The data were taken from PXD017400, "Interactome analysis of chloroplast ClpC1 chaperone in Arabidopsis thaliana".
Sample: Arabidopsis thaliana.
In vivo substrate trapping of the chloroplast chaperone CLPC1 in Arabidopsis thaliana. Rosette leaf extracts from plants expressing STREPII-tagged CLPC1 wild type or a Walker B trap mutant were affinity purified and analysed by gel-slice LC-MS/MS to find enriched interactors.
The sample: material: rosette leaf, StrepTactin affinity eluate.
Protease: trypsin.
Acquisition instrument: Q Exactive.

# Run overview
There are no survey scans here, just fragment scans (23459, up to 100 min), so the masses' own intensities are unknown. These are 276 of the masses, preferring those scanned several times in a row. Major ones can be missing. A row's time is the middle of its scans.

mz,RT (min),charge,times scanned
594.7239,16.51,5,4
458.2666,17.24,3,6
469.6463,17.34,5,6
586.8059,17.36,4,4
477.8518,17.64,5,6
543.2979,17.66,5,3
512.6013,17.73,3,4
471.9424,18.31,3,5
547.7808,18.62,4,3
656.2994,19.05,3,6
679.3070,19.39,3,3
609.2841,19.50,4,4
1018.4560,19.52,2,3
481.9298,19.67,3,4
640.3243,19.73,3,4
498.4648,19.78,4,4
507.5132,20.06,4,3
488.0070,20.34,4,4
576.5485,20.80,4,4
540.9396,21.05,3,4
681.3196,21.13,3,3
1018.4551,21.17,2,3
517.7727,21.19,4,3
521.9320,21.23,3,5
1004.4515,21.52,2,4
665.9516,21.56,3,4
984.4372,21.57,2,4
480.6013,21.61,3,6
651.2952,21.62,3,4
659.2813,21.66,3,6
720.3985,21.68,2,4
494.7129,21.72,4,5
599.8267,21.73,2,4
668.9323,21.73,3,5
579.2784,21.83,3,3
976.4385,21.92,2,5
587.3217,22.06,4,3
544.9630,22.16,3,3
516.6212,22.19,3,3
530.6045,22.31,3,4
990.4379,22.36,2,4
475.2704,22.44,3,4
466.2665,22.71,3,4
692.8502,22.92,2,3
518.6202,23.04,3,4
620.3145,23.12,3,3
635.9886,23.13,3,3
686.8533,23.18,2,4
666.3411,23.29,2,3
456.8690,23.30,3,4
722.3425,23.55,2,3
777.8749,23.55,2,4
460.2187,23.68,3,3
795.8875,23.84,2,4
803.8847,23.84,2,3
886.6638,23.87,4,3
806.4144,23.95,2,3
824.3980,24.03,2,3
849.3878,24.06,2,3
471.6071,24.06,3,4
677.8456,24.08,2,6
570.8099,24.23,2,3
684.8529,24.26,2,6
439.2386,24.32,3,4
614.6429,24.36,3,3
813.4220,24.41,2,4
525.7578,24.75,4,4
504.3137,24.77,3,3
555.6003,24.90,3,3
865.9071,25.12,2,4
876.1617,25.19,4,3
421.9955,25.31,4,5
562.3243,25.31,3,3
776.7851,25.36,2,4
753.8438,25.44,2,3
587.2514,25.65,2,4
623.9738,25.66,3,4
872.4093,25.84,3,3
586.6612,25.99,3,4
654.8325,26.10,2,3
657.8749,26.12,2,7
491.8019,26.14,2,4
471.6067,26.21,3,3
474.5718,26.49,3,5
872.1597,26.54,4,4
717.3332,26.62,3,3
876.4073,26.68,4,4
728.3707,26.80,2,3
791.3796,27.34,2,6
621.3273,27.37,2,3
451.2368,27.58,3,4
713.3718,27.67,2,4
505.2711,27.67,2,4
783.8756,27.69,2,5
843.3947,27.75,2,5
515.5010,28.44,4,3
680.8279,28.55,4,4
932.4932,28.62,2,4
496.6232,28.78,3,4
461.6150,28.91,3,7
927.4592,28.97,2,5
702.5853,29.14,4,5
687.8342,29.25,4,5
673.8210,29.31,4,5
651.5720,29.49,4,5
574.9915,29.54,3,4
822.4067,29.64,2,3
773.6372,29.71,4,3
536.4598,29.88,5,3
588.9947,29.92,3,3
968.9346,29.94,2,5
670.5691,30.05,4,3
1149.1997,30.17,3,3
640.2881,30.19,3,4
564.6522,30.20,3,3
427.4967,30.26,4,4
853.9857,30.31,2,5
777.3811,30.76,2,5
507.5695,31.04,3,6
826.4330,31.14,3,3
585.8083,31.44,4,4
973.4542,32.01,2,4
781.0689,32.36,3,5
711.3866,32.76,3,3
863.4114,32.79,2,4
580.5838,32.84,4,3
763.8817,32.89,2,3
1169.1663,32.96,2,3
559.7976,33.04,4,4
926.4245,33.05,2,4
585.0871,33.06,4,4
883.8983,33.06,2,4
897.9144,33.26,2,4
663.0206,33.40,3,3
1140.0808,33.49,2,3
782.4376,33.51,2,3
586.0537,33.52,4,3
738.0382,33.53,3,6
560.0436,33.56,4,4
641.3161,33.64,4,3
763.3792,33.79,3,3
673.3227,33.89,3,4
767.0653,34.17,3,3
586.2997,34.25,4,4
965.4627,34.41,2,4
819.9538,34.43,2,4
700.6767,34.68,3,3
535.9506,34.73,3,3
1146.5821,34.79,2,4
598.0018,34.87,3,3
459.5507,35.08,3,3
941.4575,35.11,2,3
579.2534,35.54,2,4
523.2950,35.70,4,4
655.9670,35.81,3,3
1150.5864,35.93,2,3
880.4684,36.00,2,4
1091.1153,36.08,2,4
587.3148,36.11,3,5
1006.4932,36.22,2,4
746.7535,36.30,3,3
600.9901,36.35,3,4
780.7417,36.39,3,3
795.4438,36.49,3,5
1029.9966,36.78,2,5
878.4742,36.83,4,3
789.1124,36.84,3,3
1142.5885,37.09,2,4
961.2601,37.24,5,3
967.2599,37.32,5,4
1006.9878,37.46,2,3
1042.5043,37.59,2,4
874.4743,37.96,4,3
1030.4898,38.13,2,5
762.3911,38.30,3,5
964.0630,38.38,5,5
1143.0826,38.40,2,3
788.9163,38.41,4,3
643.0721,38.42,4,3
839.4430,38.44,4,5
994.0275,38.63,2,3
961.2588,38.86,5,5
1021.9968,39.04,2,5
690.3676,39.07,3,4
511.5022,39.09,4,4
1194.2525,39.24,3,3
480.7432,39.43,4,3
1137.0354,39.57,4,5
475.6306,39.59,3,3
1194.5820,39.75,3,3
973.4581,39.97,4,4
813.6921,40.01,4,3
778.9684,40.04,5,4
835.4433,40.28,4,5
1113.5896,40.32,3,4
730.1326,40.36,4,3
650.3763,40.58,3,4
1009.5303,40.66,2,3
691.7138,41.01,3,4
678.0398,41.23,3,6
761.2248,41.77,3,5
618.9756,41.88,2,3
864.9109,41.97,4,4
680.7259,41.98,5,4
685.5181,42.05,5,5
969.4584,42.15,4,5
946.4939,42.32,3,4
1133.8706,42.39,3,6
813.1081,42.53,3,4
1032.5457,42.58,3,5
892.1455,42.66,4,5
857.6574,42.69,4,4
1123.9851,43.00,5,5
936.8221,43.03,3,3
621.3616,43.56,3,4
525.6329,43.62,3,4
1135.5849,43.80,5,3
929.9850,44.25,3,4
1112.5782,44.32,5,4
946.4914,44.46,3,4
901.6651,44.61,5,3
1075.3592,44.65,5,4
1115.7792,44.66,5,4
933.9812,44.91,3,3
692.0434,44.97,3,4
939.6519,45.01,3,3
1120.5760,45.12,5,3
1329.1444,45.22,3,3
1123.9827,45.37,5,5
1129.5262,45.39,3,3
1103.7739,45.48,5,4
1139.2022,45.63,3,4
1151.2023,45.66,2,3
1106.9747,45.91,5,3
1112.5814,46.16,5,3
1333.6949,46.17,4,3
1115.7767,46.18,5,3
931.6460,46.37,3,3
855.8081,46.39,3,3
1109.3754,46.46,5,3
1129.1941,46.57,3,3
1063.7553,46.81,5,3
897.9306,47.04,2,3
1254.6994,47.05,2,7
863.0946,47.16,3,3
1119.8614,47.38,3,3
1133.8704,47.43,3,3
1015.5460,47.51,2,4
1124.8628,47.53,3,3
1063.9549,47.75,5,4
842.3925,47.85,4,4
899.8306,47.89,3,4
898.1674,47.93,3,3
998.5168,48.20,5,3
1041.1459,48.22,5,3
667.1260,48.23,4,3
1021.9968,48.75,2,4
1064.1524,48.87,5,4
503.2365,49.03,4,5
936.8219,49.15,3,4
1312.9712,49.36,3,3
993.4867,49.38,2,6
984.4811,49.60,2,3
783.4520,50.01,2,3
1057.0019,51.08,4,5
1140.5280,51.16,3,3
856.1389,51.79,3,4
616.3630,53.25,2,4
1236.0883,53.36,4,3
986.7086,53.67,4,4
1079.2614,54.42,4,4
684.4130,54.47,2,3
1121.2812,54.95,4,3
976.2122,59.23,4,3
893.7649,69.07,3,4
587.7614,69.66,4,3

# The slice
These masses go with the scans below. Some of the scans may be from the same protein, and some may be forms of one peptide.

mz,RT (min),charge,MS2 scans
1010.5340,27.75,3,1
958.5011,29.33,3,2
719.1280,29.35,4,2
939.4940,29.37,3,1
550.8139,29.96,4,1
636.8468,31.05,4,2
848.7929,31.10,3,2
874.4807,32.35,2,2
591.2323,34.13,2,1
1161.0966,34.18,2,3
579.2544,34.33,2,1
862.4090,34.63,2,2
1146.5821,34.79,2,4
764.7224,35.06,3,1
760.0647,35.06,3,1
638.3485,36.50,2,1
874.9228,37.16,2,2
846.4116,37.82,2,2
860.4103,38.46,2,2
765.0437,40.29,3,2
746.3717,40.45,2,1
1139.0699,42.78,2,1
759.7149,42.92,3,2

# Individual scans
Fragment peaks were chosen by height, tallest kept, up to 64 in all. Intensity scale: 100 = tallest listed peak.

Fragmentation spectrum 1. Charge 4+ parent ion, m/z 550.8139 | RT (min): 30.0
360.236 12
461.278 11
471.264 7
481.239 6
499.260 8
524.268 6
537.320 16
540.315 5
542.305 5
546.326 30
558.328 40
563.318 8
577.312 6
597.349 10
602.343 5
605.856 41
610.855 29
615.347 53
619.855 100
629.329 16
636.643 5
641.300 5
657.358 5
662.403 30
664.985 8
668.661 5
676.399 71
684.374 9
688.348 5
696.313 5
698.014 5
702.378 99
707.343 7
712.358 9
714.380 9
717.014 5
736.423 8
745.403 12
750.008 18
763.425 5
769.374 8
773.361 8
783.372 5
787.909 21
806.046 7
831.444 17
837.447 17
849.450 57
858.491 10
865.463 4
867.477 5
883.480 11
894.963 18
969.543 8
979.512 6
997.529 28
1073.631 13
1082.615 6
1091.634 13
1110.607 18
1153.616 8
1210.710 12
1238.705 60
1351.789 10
Fragment assignments: 461.28 is y5+, 558.33 is y6+, 615.35 is y7+, 702.38 is y8+, 849.45 is y9+, 1091.63 is b10+, 546.33 is b10++, 1238.71 is b11+, 619.86 is b11++, 1351.79 is b12+, 676.40 is b12++, 540.32 is y6-H2O+, 684.37 is y8-H2O+, 831.44 is y9-H2O+, 1073.63 is b10-H2O+, 537.32 is b10-H2O++, 610.86 is b11-H2O++, 1210.71 is a11+
Call: LKNPNRPIASFIFSGPTGVGK
Chance of being right: 90%
Runners-up: n/a
Source protein: Chaperone protein ClpC1, chloroplastic (CLPC1, Q9FI56) (or a close relative)

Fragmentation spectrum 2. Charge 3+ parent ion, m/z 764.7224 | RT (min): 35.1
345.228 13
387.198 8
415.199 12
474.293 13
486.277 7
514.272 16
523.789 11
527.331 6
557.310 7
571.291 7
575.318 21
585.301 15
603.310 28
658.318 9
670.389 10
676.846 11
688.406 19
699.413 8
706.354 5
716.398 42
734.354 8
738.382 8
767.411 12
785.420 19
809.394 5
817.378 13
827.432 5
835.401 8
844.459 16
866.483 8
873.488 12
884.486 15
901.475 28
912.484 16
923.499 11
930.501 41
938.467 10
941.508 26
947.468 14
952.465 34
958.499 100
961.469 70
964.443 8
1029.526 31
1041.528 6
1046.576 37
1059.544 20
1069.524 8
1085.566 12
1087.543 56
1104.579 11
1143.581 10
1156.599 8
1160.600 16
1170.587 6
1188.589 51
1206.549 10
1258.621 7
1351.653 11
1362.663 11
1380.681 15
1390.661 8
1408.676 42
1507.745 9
Fragment assignments: 345.23 is y3+, 603.31 is y5+, 716.40 is y6+, 844.46 is y7+, 901.48 is y8+, 958.50 is y9+, 1087.54 is y10+, 1188.59 is y11+, 1351.65 is y12+, 1408.68 is y13+, 1507.75 is y14+, 961.47 is y18++, 785.42 is b8+, 884.49 is b9+, 941.51 is b10+, 1104.58 is b11+, 585.30 is y5-H2O+, 827.43 is y7-NH3+, 1069.52 is y10-H2O+, 1170.59 is y11-H2O+, 1390.66 is y13-H2O+, 952.47 is y18-H2O++, 767.41 is b8-H2O+, 866.48 is b9-H2O+, 923.50 is b10-H2O+, 415.20 is internal PPGY, 571.29 is internal PPGYVG
Call: LIGSPPGYVGYTEGGQLT(+27.99)EAVR
Chance of being right: 80%
Runners-up: n/a
Source protein: Chaperone protein ClpC1, chloroplastic (CLPC1, Q9FI56) (or a close relative), if the peptide is right

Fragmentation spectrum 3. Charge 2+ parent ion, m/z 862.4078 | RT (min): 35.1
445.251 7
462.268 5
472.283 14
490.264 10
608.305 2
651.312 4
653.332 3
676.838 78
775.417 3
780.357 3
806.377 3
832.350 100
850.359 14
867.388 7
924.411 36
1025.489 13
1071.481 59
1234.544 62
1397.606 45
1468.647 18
Fragment assignments: 651.31 is y5+, 780.36 is y6+, 867.39 is y7+, 924.41 is y8+, 1071.48 is y9+, 1234.54 is y10+, 1397.61 is y11+, 1468.65 is y12+, 490.26 is b5+, 653.33 is b6+, 850.36 is y7-NH3+, 462.27 is a5+
Call: ALAAYYFGSEEAM(+31.99)IR
Chance of being right: 85%
Runners-up: n/a
Source protein: Chaperone protein ClpC1, chloroplastic (CLPC1, Q9FI56) (or a close relative)

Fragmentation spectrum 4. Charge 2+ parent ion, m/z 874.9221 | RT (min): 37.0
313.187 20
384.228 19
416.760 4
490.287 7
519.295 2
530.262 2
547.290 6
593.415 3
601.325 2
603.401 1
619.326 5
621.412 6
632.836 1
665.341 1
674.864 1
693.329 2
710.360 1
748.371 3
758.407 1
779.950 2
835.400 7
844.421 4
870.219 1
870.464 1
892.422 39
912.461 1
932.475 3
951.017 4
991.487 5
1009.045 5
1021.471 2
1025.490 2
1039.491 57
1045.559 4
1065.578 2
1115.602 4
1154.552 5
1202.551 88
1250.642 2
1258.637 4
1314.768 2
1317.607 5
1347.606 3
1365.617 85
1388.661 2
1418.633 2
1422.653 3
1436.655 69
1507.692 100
Fragment assignments: 490.29 is y4+, 619.33 is y5+, 748.37 is y6+, 835.40 is y7+, 892.42 is y8+, 1039.49 is y9+, 1202.55 is y10+, 1365.62 is y11+, 1436.66 is y12+, 1507.69 is y13+, 313.19 is b3+, 384.23 is b4+, 547.29 is b5+, 1021.47 is y9-H2O+, 1347.61 is y11-H2O+, 1418.63 is y12-H2O+, 519.30 is a5+
Call: (+57.02)-ALAAYYFGSEEAMIR
Chance of being right: 60%
Runners-up: n/a
Source protein: Chaperone protein ClpC1, chloroplastic (CLPC1, Q9FI56) (or a close relative), if the peptide is right

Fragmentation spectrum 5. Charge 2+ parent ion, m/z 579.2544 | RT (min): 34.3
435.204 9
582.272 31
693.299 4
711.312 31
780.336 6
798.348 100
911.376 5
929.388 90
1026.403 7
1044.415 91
Fragment assignments: 435.20 is y3+, 582.27 is y4+, 711.31 is y5+, 798.35 is y6+, 929.39 is y7+, 1044.42 is y8+, 693.30 is y5-H2O+, 780.34 is y6-H2O+, 911.38 is y7-H2O+, 1026.40 is y8-H2O+
Call: LDMSEFMER
Chance of being right: 99%
Runners-up: n/a
Source protein: Chaperone protein ClpC1, chloroplastic (CLPC1, Q9FI56) (or a close relative)

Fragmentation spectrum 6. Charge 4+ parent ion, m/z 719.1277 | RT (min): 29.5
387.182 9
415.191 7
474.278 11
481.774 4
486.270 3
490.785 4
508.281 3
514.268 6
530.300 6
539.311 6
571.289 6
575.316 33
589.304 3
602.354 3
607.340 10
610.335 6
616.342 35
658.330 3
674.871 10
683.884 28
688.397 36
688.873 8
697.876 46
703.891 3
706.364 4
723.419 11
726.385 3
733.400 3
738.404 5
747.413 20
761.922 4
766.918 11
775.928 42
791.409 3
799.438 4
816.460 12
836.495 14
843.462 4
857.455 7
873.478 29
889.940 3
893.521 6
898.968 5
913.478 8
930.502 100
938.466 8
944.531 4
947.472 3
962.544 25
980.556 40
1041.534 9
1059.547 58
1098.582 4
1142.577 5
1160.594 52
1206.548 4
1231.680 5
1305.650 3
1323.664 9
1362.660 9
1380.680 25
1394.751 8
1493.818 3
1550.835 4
Fragment assignments: 575.32 is y5+, 688.40 is y6+, 816.46 is y7+, 873.48 is y8+, 930.50 is y9+, 1059.55 is y10+, 1160.59 is y11+, 1323.66 is y12+, 1380.68 is y13+, 947.47 is y18++, 610.34 is b5+, 723.42 is b6+, 836.50 is b7+, 893.52 is b8+, 980.56 is b9+, 490.79 is b9++, 539.31 is b10++, 1231.68 is b12+, 616.34 is b12++, 1394.75 is b13+, 697.88 is b13++, 1493.82 is b14+, 747.41 is b14++, 1550.84 is b15+, 775.93 is b15++, 857.46 is b16++, 799.44 is y7-NH3+, 913.48 is y9-NH3+, 1041.53 is y10-H2O+, 1142.58 is y11-H2O+, 1305.65 is y12-H2O+, 1362.66 is y13-H2O+, 889.94 is y17-H2O++, 938.47 is y18-H2O++, 962.54 is b9-H2O+, 481.77 is b9-H2O++, 530.30 is b10-H2O++, 607.34 is b12-H2O++, 688.87 is b13-H2O++, 738.40 is b14-H2O++, 766.92 is b15-H2O++, 898.97 is b17-H2O++, 514.27 is internal PPGYV, 571.29 is internal PPGYVG
Call: HTVSK(+57.02)LIGSPPGYVGYTEGGQLTEAVR
Chance of being right: 45%
Runners-up: H(+57.02)TVSKLIGSPPGYVGYTEGGQLTEAVR [20%]
Localization is not certain.
Source protein: Chaperone protein ClpC1, chloroplastic (CLPC1, Q9FI56) (or a close relative), if the peptide is right

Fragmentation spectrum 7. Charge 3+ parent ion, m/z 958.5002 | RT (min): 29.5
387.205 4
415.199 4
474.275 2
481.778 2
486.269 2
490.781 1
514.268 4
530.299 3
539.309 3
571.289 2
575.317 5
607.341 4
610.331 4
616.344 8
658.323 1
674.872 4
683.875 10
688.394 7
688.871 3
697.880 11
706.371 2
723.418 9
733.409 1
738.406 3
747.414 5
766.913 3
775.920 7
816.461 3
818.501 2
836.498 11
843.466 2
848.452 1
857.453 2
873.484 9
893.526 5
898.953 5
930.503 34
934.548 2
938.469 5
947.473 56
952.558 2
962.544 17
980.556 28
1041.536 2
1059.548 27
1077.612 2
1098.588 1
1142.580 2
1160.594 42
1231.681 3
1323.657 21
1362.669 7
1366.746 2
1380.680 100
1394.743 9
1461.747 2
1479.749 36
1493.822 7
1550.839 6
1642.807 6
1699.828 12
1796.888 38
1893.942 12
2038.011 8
Fragment assignments: 474.28 is y4+, 575.32 is y5+, 688.39 is y6+, 816.46 is y7+, 873.48 is y8+, 930.50 is y9+, 1059.55 is y10+, 1160.59 is y11+, 1323.66 is y12+, 1380.68 is y13+, 1479.75 is y14+, 1642.81 is y15+, 1699.83 is y16+, 1796.89 is y17+, 898.95 is y17++, 1893.94 is y18+, 947.47 is y18++, 2038.01 is y20+, 610.33 is b5+, 723.42 is b6+, 836.50 is b7+, 893.53 is b8+, 980.56 is b9+, 490.78 is b9++, 1077.61 is b10+, 539.31 is b10++, 1231.68 is b12+, 616.34 is b12++, 1394.74 is b13+, 697.88 is b13++, 1493.82 is b14+, 747.41 is b14++, 1550.84 is b15+, 775.92 is b15++, 857.45 is b16++, 1041.54 is y10-H2O+, 1142.58 is y11-H2O+, 1362.67 is y13-H2O+, 1461.75 is y14-H2O+, 938.47 is y18-H2O++, 818.50 is b7-H2O+, 962.54 is b9-H2O+, 481.78 is b9-H2O++, 530.30 is b10-H2O++, 607.34 is b12-H2O++, 688.87 is b13-H2O++, 738.41 is b14-H2O++, 766.91 is b15-H2O++, 848.45 is b16-H2O++, 952.56 is a9+, 1366.75 is a13+, 415.20 is internal PPGY, 514.27 is internal PPGYV, 571.29 is internal PPGYVG
Call: HTVSK(+57.02)LIGSPPGYVGYTEGGQLTEAVR
Chance of being right: 40%
Runners-up: H(+57.02)TVSKLIGSPPGYVGYTEGGQLTEAVR [20%]; (+57.02)-HTVSKLIGSPPGYVGYTEGGQLTEAVR [15%]
Localization is not certain.
Source protein: Chaperone protein ClpC1, chloroplastic (CLPC1, Q9FI56) (or a close relative), if the peptide is right

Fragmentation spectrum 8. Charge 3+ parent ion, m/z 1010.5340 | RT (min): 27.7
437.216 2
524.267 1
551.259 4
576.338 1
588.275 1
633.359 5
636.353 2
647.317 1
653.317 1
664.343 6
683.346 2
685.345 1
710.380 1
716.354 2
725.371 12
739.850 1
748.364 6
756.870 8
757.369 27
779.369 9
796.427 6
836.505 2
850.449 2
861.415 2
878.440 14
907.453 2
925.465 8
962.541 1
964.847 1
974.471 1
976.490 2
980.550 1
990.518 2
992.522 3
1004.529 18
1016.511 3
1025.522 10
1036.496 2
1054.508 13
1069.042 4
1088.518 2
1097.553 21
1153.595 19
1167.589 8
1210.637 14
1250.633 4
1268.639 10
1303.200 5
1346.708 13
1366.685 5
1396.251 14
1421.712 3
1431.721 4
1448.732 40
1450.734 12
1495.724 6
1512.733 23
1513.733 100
Fragment assignments: 1025.52 is y19++, 1069.04 is y20++, 1097.55 is y21++, 1210.64 is y23++, 1303.20 is y24++, 1346.71 is y25++, 1396.25 is y26++, 964.85 is y27+++, 836.51 is b7+, 980.55 is b9+, 1016.51 is y19-H2O++, 962.54 is b9-H2O+, 1004.53 is p-H2O+++
Call: HTVSK(+57.02)LIGSPPGYVGYTEGGQLTEAVRR
Chance of being right: 40%
Runners-up: n/a
Source protein: Chaperone protein ClpC1, chloroplastic (CLPC1, Q9FI56) (or a close relative), if the peptide is right

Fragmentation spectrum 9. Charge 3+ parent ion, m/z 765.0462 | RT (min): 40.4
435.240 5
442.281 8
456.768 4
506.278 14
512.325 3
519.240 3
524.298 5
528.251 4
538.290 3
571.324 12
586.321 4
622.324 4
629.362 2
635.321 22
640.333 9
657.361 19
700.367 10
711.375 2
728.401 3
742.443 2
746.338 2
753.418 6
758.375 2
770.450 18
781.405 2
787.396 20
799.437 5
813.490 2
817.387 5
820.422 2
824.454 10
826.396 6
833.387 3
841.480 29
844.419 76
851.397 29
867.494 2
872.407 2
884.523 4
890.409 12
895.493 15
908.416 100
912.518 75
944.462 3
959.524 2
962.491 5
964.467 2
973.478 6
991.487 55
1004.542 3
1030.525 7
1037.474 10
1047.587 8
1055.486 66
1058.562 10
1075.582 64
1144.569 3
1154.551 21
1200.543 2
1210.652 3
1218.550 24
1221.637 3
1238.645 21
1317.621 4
Fragment assignments: 435.24 is y3+, 506.28 is y4+, 635.32 is y5+, 851.40 is y7+, 908.42 is y8+, 1055.49 is y9+, 528.25 is y9++, 1218.55 is y10+, 586.32 is b5+, 657.36 is b6+, 770.45 is b7+, 841.48 is b8+, 912.52 is b9+, 1075.58 is b10+, 538.29 is b10++, 1238.65 is b11+, 442.28 is y4-CH4SO+, 571.32 is y5-CH4SO+, 700.37 is y6-CH4SO+, 787.40 is y7-CH4SO+, 833.39 is y7-H2O+, 844.42 is y8-CH4SO+, 890.41 is y8-H2O+, 991.49 is y9-CH4SO+, 1037.47 is y9-H2O+, 519.24 is y9-H2O++, 1154.55 is y10-CH4SO+, 1200.54 is y10-H2O+, 1317.62 is y11-CH4SO+, 973.48 is y17-H2O++, 1030.53 is y18-NH3++, 640.33 is b6-NH3+, 753.42 is b7-NH3+, 824.45 is b8-NH3+, 895.49 is b9-NH3+, 1058.56 is b10-NH3+, 629.36 is a6+, 813.49 is a8+, 884.52 is a9+, 1047.59 is a10+, 1210.65 is a11+
Call: SELAK(+57.02)ALAAYYFGSEEAM(+15.99)IR
Chance of being right: 40%
Runners-up: (+57.02)-SELAKALAAYYFGSEEAM(+15.99)IR [15%]; SE(+57.02)LAKALAAYYFGSEEAM(+15.99)IR [15%]
Localization is not certain.
Source protein: Chaperone protein ClpC1, chloroplastic (CLPC1, Q9FI56) (or a close relative), if the peptide is right

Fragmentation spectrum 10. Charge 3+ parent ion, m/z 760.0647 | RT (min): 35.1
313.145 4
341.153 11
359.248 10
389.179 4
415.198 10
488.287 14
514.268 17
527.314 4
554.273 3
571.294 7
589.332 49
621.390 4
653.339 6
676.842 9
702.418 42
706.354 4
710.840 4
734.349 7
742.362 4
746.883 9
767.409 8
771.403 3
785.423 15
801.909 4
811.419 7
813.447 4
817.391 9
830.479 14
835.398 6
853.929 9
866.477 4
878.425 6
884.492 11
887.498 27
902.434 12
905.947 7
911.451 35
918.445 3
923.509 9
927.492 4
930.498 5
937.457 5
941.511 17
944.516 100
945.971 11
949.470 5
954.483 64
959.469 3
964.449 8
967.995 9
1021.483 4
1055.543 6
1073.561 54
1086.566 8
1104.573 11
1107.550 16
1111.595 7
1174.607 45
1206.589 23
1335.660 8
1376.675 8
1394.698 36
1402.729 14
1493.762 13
Fragment assignments: 488.29 is y4+, 589.33 is y5+, 702.42 is y6+, 830.48 is y7+, 887.50 is y8+, 944.52 is y9+, 1073.56 is y10+, 1174.61 is y11+, 1394.70 is y13+, 1493.76 is y14+, 905.95 is y17++, 954.48 is y18++, 785.42 is b8+, 884.49 is b9+, 941.51 is b10+, 1104.57 is b11+, 813.45 is y7-NH3+, 927.49 is y9-NH3+, 1055.54 is y10-H2O+, 1376.68 is y13-H2O+, 945.97 is y18-NH3++, 767.41 is b8-H2O+, 866.48 is b9-H2O+, 923.51 is b10-H2O+, 1086.57 is b11-H2O+, 415.20 is internal PPGY, 514.27 is internal PPGYV
Call: LIGSPPGYVGYTEGGQLTE(+14.02)AVR
Chance of being right: 40%
Runners-up: LIGSPPGYVGYTEGGQLTEAVR(+14.02) [40%]
Localization is not certain.
Source protein: Chaperone protein ClpC1, chloroplastic (CLPC1, Q9FI56) (or a close relative), if the peptide is right

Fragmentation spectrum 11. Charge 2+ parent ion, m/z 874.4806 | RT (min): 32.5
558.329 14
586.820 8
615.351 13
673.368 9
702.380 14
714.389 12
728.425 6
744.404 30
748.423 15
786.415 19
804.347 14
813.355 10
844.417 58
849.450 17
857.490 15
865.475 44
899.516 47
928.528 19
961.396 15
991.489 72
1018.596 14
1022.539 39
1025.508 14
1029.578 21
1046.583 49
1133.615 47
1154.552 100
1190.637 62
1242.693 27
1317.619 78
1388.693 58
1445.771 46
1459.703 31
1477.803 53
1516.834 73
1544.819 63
Compared with scan 1, the neutral mass is about 452.28 Da lighter. Shared peaks include that scan's y6+, y7+, y8+ and y9+. Shifted by that mass: scan 1's b12+ to 899.52 (b8+ here).
Fragment assignments: 558.33 is y6+, 615.35 is y7+, 702.38 is y8+, 849.45 is y9+, 1477.80 is y15+, 899.52 is b8+, 1046.58 is b9+, 1133.62 is b10+, 1190.64 is b11+, 1445.77 is b14+, 1544.82 is b15+, 586.82 is b11-H2O++, 714.39 is b14-H2O++, 1516.83 is a15+, 865.48 is p-H2O++
Call: NRPIASFIFSGPTGVGK
Chance of being right: 99%
Runners-up: n/a
Source protein: Chaperone protein ClpC1, chloroplastic (CLPC1, Q9FI56) (or a close relative)

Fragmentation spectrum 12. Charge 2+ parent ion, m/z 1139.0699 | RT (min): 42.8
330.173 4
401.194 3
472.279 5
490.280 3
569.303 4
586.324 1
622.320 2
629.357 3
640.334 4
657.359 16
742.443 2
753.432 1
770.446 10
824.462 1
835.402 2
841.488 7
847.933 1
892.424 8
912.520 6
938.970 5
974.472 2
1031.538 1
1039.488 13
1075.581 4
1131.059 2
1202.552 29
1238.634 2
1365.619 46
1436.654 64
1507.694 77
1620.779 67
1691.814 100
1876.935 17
Fragment assignments: 490.28 is y4+, 835.40 is y7+, 892.42 is y8+, 1039.49 is y9+, 1202.55 is y10+, 1365.62 is y11+, 1436.65 is y12+, 1507.69 is y13+, 1620.78 is y14+, 1691.81 is y15+, 1876.94 is y16+, 938.97 is y16++, 586.32 is b5+, 657.36 is b6+, 770.45 is b7+, 841.49 is b8+, 912.52 is b9+, 1075.58 is b10+, 1238.63 is b11+, 640.33 is b6-NH3+, 824.46 is b8-NH3+
Call: SELAK(+57.02)ALAAYYFGSEEAMIR
Chance of being right: 75%
Runners-up: n/a
Source protein: Chaperone protein ClpC1, chloroplastic (CLPC1, Q9FI56) (or a close relative), if the peptide is right

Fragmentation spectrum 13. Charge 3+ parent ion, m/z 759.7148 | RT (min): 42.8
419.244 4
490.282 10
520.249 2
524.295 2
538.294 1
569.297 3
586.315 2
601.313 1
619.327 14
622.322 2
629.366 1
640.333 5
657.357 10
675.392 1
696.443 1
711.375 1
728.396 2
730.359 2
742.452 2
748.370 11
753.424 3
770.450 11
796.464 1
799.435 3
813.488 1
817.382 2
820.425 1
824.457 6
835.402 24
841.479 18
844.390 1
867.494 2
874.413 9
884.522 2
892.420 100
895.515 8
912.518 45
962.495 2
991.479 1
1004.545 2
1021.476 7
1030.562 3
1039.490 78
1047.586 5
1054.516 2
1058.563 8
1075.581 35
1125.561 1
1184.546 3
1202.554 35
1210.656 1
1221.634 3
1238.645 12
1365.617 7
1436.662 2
Fragment assignments: 419.24 is y3+, 490.28 is y4+, 619.33 is y5+, 748.37 is y6+, 835.40 is y7+, 892.42 is y8+, 1039.49 is y9+, 520.25 is y9++, 1202.55 is y10+, 1365.62 is y11+, 1436.66 is y12+, 586.32 is b5+, 657.36 is b6+, 770.45 is b7+, 841.48 is b8+, 912.52 is b9+, 1075.58 is b10+, 538.29 is b10++, 1238.65 is b11+, 601.31 is y5-H2O+, 730.36 is y6-H2O+, 817.38 is y7-H2O+, 874.41 is y8-H2O+, 1021.48 is y9-H2O+, 1184.55 is y10-H2O+, 569.30 is b5-NH3+, 640.33 is b6-NH3+, 824.46 is b8-NH3+, 1058.56 is b10-NH3+, 629.37 is a6+, 742.45 is a7+, 813.49 is a8+, 884.52 is a9+, 1047.59 is a10+, 1210.66 is a11+
Call: SELAK(+57.02)ALAAYYFGSEEAMIR
Chance of being right: 40%
Runners-up: (+57.02)-SELAKALAAYYFGSEEAMIR [20%]; SE(+57.02)LAKALAAYYFGSEEAMIR [15%]
Localization is not certain.
Source protein: Chaperone protein ClpC1, chloroplastic (CLPC1, Q9FI56) (or a close relative), if the peptide is right

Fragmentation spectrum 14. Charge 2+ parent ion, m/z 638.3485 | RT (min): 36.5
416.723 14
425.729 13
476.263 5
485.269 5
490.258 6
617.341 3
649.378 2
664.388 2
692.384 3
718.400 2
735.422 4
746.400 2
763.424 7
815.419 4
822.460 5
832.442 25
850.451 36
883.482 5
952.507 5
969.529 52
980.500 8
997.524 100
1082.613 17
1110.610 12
Fragment assignments: 692.38 is b6+, 763.42 is b7+, 850.45 is b8+, 425.73 is b8++, 997.52 is b9+, 1110.61 is b10+, 746.40 is b7-NH3+, 832.44 is b8-H2O+, 416.72 is b8-H2O++, 980.50 is b9-NH3+, 490.26 is b9-H2O++, 664.39 is a6+, 735.42 is a7+, 822.46 is a8+, 969.53 is a9+, 1082.61 is a10+, 649.38 is internal PNRPIA
Call: NPNRPIASFIF
Chance of being right: 99%
Runners-up: n/a
Source protein: Chaperone protein ClpC1, chloroplastic (CLPC1, Q9FI56) (or a close relative)

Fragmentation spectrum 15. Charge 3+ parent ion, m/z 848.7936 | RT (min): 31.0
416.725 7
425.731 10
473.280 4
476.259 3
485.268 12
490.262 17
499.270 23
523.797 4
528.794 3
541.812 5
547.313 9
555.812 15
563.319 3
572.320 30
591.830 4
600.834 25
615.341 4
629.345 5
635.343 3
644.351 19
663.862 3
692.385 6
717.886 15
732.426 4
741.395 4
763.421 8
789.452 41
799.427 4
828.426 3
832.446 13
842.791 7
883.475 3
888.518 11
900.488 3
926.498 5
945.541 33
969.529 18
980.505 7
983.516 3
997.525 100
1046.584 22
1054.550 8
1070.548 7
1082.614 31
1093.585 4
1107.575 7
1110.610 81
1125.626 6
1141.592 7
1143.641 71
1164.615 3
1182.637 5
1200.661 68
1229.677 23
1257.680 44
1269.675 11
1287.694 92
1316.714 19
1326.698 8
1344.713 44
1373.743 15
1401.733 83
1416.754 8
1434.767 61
Compared with scan 14, this peptide measures about 1268.68 Da heavier. The peaks in common include that scan's b6+, b7+, b8++, b9+ and b10+.
Fragment assignments: 547.31 is y5+, 732.43 is y6+, 789.45 is y7+, 888.52 is y8+, 945.54 is y9+, 1046.58 is y10+, 523.80 is y10++, 1143.64 is y11+, 572.32 is y11++, 1200.66 is y12+, 600.83 is y12++, 1287.69 is y13+, 644.35 is y13++, 1434.77 is y14+, 717.89 is y14++, 692.39 is b6+, 763.42 is b7+, 425.73 is b8++, 997.53 is b9+, 499.27 is b9++, 1110.61 is b10+, 555.81 is b10++, 1257.68 is b11+, 629.35 is b11++, 1344.71 is b12+, 1401.73 is b13+, 1107.58 is b21++, 1125.63 is y11-H2O+, 563.32 is y11-H2O++, 591.83 is y12-H2O++, 1269.68 is y13-H2O+, 635.34 is y13-H2O++, 1416.75 is y14-H2O+, 832.45 is b8-H2O+, 416.73 is b8-H2O++, 980.51 is b9-NH3+, 490.26 is b9-H2O++, 1093.59 is b10-NH3+, 1326.70 is b12-H2O+, 969.53 is a9+, 1082.61 is a10+, 1229.68 is a11+, 1316.71 is a12+, 1373.74 is a13+, 842.79 is p-H2O+++
Call: NPNRPIASFIFSGPTGVGK(+57.02)SELAK
Chance of being right: 85%
Runners-up: n/a
Source protein: Chaperone protein ClpC1, chloroplastic (CLPC1, Q9FI56) (or a close relative)

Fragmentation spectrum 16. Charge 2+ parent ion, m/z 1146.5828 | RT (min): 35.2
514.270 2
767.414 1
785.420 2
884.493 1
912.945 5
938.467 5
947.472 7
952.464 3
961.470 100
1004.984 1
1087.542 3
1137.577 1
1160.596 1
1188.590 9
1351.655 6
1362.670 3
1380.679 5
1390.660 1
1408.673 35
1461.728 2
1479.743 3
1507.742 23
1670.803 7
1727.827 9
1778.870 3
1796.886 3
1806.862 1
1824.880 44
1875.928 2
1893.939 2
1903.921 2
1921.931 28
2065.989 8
Fragment assignments: 1087.54 is y10+, 1188.59 is y11+, 1351.66 is y12+, 1408.67 is y13+, 1507.74 is y14+, 1670.80 is y15+, 1727.83 is y16+, 1824.88 is y17+, 912.95 is y17++, 1921.93 is y18+, 961.47 is y18++, 1004.98 is y19++, 2065.99 is y20+, 785.42 is b8+, 884.49 is b9+, 1390.66 is y13-H2O+, 1806.86 is y17-H2O+, 1903.92 is y18-H2O+, 952.46 is y18-H2O++, 767.41 is b8-H2O+, 1137.58 is p-H2O++, 514.27 is internal PPGYV
Call: LIGSPPGYVGYTEGGQLT(+27.99)EAVR
Chance of being right: 45%
Runners-up: LIGSPPGYVGYT(+27.99)EGGQLTEAVR [30%]
Localization is not certain.
Source protein: Chaperone protein ClpC1, chloroplastic (CLPC1, Q9FI56) (or a close relative), if the peptide is right

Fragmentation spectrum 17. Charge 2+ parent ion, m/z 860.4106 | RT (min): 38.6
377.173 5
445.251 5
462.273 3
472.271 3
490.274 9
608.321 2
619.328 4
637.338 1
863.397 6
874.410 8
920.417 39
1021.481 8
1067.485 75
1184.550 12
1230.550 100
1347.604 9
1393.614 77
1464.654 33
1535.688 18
Compared with scan 3, the neutral mass is about 3.99 Da lighter. Shared peaks include scan 3's b5+. Moved by the same mass: that scan's y7+ to 863.40, y8+ to 920.42, y9+ to 1067.49, y11+ to 1393.61, y12+ to 1464.65.
Fragment assignments: 619.33 is y5+, 863.40 is y7+, 920.42 is y8+, 1067.49 is y9+, 1393.61 is y11+, 1464.65 is y12+, 1535.69 is y13+, 490.27 is b5+, 1230.55 is b11+, 472.27 is y4-H2O+, 462.27 is a5+
Call: ALAAYYFGS(+27.99)EEAMIR
Chance of being right: 85%
Runners-up: n/a
Source protein: Chaperone protein ClpC1, chloroplastic (CLPC1, Q9FI56) (or a close relative)

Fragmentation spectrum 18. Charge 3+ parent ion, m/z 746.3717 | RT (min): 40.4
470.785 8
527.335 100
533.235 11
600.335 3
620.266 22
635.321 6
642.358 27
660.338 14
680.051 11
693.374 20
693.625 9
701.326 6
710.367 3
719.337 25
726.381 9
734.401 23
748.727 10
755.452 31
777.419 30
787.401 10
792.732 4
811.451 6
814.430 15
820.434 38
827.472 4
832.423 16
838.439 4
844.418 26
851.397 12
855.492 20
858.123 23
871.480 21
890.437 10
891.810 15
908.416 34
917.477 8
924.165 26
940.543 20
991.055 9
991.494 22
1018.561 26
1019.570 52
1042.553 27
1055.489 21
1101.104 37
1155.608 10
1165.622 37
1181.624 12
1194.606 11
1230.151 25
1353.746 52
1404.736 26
Fragment assignments: 635.32 is y5+, 851.40 is y7+, 908.42 is y8+, 1055.49 is y9+, 600.34 is b6+, 855.49 is b9+, 1018.56 is b10+, 1181.62 is b11+, 787.40 is y7-CH4SO+, 844.42 is y8-CH4SO+, 991.49 is y9-CH4SO+, 1019.57 is b10+ isotope
Call: SELAKALAAYYFGSEEAM(+15.99)IR as its M+1 isotope
Chance of being right: 90%
Runners-up: n/a
Source protein: Chaperone protein ClpC1, chloroplastic (CLPC1, Q9FI56) (or a close relative)

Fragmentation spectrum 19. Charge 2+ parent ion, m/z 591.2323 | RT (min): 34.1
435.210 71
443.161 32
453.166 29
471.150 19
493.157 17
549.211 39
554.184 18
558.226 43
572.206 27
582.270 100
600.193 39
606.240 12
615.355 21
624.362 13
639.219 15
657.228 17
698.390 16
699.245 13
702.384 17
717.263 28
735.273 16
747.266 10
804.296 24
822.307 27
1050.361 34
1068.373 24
Compared with scan 5, the neutral mass is about 23.96 Da heavier. Shared peaks include scan 5's y4+. Shifted by that mass: scan 5's y5+ to 735.27, y6+ to 822.31, y8+ to 1068.37.
Fragment assignments: 582.27 is y4+, 735.27 is y5+, 822.31 is y6+, 1068.37 is y8+, 600.19 is b5+, 747.27 is b6+, 717.26 is y5-H2O+, 804.30 is y6-H2O+, 1050.36 is y8-H2O+
Call: LDMSEFMER + an aluminium ion in place of three protons (+23.958 Da) (site open)
Chance of being right: 90%
Runners-up: n/a
Source protein: Chaperone protein ClpC1, chloroplastic (CLPC1, Q9FI56) (or a close relative)

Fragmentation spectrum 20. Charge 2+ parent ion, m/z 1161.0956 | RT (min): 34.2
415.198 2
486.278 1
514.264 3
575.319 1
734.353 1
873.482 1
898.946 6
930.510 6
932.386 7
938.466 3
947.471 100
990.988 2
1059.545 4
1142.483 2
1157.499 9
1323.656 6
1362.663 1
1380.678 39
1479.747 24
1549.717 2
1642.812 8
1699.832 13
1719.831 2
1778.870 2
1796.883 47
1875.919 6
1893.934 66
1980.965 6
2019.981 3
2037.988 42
Fragment assignments: 575.32 is y5+, 873.48 is y8+, 930.51 is y9+, 1059.55 is y10+, 1323.66 is y12+, 1380.68 is y13+, 1479.75 is y14+, 1642.81 is y15+, 1699.83 is y16+, 1796.88 is y17+, 898.95 is y17++, 1893.93 is y18+, 947.47 is y18++, 1980.97 is y19+, 990.99 is y19++, 2037.99 is y20+, 1362.66 is y13-H2O+, 1778.87 is y17-H2O+, 1875.92 is y18-H2O+, 938.47 is y18-H2O++, 2019.98 is y20-H2O+, 415.20 is internal PPGY, 514.26 is internal PPGYV
Call: (+57.02)-LIGSPPGYVGYTEGGQLTEAVR
Chance of being right: 70%
Runners-up: n/a
Source protein: Chaperone protein ClpC1, chloroplastic (CLPC1, Q9FI56) (or a close relative), if the peptide is right

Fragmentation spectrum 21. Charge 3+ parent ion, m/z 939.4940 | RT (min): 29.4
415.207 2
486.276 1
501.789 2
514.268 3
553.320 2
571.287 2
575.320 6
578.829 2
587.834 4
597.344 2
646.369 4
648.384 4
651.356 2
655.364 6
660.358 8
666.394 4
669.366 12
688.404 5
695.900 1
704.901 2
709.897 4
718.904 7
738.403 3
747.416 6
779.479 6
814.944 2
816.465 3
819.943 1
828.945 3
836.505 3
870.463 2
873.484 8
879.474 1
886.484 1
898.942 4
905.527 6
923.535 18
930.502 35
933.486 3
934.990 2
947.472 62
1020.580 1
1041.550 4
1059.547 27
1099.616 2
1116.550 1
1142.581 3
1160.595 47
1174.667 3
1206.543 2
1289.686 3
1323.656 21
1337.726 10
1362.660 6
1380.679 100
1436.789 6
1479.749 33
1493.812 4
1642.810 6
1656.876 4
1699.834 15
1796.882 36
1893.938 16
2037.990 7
Fragment assignments: 575.32 is y5+, 688.40 is y6+, 816.47 is y7+, 873.48 is y8+, 930.50 is y9+, 1059.55 is y10+, 1160.60 is y11+, 1323.66 is y12+, 1380.68 is y13+, 1479.75 is y14+, 1642.81 is y15+, 1699.83 is y16+, 1796.88 is y17+, 898.94 is y17++, 1893.94 is y18+, 947.47 is y18++, 2037.99 is y20+, 1289.69 is y25++, 666.39 is b6+, 779.48 is b7+, 836.51 is b8+, 923.54 is b9+, 1020.58 is b10+, 1174.67 is b12+, 587.83 is b12++, 1337.73 is b13+, 669.37 is b13++, 1436.79 is b14+, 718.90 is b14++, 1493.81 is b15+, 747.42 is b15++, 1656.88 is b16+, 828.95 is b16++, 879.47 is b17++, 1041.55 is y10-H2O+, 1142.58 is y11-H2O+, 1362.66 is y13-H2O+, 648.38 is b6-H2O+, 905.53 is b9-H2O+, 501.79 is b10-H2O++, 1099.62 is b11-H2O+, 578.83 is b12-H2O++, 660.36 is b13-H2O++, 709.90 is b14-H2O++, 738.40 is b15-H2O++, 819.94 is b16-H2O++, 870.46 is b17-H2O++, 934.99 is b18-H2O++, 933.49 is p-H2O+++, 514.27 is internal PPGYV, 571.29 is internal PPGYVG
Call: HTVSKLIGSPPGYVGYTEGGQLTEAVR
Chance of being right: 99%
Runners-up: n/a
Source protein: Chaperone protein ClpC1, chloroplastic (CLPC1, Q9FI56) (or a close relative)

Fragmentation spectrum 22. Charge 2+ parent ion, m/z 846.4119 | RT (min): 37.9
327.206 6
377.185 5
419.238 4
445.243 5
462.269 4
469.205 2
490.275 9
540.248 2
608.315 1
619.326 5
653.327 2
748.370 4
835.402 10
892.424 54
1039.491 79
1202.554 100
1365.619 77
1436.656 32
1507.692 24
Relative to scan 17, the neutral mass is about 28.00 Da lighter. The peaks in common include scan 17's b5+ and y5+. Shifted by that mass: scan 17's b11+ to 1202.55, y7+ to 835.40, y8+ to 892.42, y9+ to 1039.49, y11+ to 1365.62.
Fragment assignments: 619.33 is y5+, 748.37 is y6+, 835.40 is y7+, 892.42 is y8+, 1039.49 is y9+, 1365.62 is y11+, 1436.66 is y12+, 1507.69 is y13+, 327.21 is b4+, 490.28 is b5+, 653.33 is b6+, 1202.55 is b11+
Call: ALAAYYFGSEEAMIR
Chance of being right: 99%
Runners-up: n/a
Source protein: Chaperone protein ClpC1, chloroplastic (CLPC1, Q9FI56) (or a close relative)

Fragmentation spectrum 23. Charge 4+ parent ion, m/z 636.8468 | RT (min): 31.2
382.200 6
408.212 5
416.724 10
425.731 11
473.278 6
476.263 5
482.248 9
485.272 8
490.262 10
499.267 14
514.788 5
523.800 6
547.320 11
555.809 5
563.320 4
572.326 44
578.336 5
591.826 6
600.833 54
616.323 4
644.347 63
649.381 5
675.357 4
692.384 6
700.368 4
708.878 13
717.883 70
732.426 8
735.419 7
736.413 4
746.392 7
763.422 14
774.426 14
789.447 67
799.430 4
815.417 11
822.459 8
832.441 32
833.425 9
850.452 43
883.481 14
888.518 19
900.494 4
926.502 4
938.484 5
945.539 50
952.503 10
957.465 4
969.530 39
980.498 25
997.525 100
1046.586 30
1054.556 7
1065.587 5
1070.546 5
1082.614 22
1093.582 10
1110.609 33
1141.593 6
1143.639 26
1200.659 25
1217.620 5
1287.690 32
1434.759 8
Same neutral mass as scan 15, in a different charge state and at about the same time. The peaks in common include that scan's y11+, y11++, y12+, y12++, y13+, y13++, y14+ and y14++.
Fragment assignments: 732.43 is y6+, 789.45 is y7+, 888.52 is y8+, 945.54 is y9+, 473.28 is y9++, 1046.59 is y10+, 523.80 is y10++, 1143.64 is y11+, 572.33 is y11++, 1200.66 is y12+, 600.83 is y12++, 1287.69 is y13+, 644.35 is y13++, 1434.76 is y14+, 717.88 is y14++, 774.43 is y15++, 482.25 is b4+, 692.38 is b6+, 763.42 is b7+, 850.45 is b8+, 425.73 is b8++, 997.53 is b9+, 499.27 is b9++, 1110.61 is b10+, 555.81 is b10++, 514.79 is y10-H2O++, 563.32 is y11-H2O++, 591.83 is y12-H2O++, 708.88 is y14-H2O++, 675.36 is b6-NH3+, 746.39 is b7-NH3+, 832.44 is b8-H2O+, 833.43 is b8-NH3+, 416.72 is b8-H2O++, 980.50 is b9-NH3+, 490.26 is b9-H2O++, 1093.58 is b10-NH3+, 822.46 is a8+, 969.53 is a9+, 1082.61 is a10+, 649.38 is internal PNRPIA
Call: NPNRPIASFIFSGPTGVGK(+57.02)SELAK
Chance of being right: 65%
Runners-up: NPNRPIASFIFSGPTGVGKSE(+57.02)LAK [5%]
Localization is not certain.
Source protein: Chaperone protein ClpC1, chloroplastic (CLPC1, Q9FI56) (or a close relative), if the peptide is right

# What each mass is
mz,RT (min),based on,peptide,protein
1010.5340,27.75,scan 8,HTVSK(+57.02)LIGSPPGYVGYTEGGQLTEAVRR (only a guess),"CLPC1 (or a close relative), if the peptide is right"
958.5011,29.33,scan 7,HTVSK(+57.02)LIGSPPGYVGYTEGGQLTEAVR (only a guess),"CLPC1 (or a close relative), if the peptide is right"
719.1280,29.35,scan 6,HTVSK(+57.02)LIGSPPGYVGYTEGGQLTEAVR (only a guess),"CLPC1 (or a close relative), if the peptide is right"
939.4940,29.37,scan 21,HTVSKLIGSPPGYVGYTEGGQLTEAVR,CLPC1 (or a close relative)
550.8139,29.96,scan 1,LKNPNRPIASFIFSGPTGVGK,CLPC1 (or a close relative)
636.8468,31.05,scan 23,NPNRPIASFIFSGPTGVGK(+57.02)SELAK (uncertain),"CLPC1 (or a close relative), if the peptide is right"
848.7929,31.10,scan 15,NPNRPIASFIFSGPTGVGK(+57.02)SELAK,CLPC1 (or a close relative)
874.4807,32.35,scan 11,NRPIASFIFSGPTGVGK,CLPC1 (or a close relative)
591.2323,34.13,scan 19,"LDMSEFMER, carrying an aluminium ion in place of three protons (+23.958 Da) at an undetermined site",CLPC1 (or a close relative)
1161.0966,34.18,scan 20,(+57.02)-LIGSPPGYVGYTEGGQLTEAVR (uncertain),"CLPC1 (or a close relative), if the peptide is right"
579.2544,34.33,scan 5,LDMSEFMER,CLPC1 (or a close relative)
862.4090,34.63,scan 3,ALAAYYFGSEEAM(+31.99)IR,CLPC1 (or a close relative)
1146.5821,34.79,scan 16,LIGSPPGYVGYTEGGQLT(+27.99)EAVR (only a guess),"CLPC1 (or a close relative), if the peptide is right"
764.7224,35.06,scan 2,LIGSPPGYVGYTEGGQLT(+27.99)EAVR (uncertain),"CLPC1 (or a close relative), if the peptide is right"
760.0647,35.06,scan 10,LIGSPPGYVGYTEGGQLTE(+14.02)AVR (only a guess),"CLPC1 (or a close relative), if the peptide is right"
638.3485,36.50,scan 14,NPNRPIASFIF,CLPC1 (or a close relative)
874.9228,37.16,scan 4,(+57.02)-ALAAYYFGSEEAMIR (uncertain),"CLPC1 (or a close relative), if the peptide is right"
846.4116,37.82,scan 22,ALAAYYFGSEEAMIR,CLPC1 (or a close relative)
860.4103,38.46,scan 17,ALAAYYFGS(+27.99)EEAMIR,CLPC1 (or a close relative)
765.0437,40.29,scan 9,SELAK(+57.02)ALAAYYFGSEEAM(+15.99)IR (only a guess),"CLPC1 (or a close relative), if the peptide is right"
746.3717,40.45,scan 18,SELAKALAAYYFGSEEAM(+15.99)IR as its M+1 isotope,CLPC1 (or a close relative)
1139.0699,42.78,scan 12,SELAK(+57.02)ALAAYYFGSEEAMIR (uncertain),"CLPC1 (or a close relative), if the peptide is right"
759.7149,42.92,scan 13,SELAK(+57.02)ALAAYYFGSEEAMIR (only a guess),"CLPC1 (or a close relative), if the peptide is right"

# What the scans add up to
- Scans 1, 3, 5, 11, 14, 15, 17, 18, 19, 21 and 22: 8 peptides of Chaperone protein ClpC1, chloroplastic (CLPC1, Q9FI56). These scans cover residues 631-707 of its 929 residues. Each could also come from a close relative. Scans 2, 4, 6, 7, 8, 9, 10, 12, 13, 16, 20 and 23 may belong here too.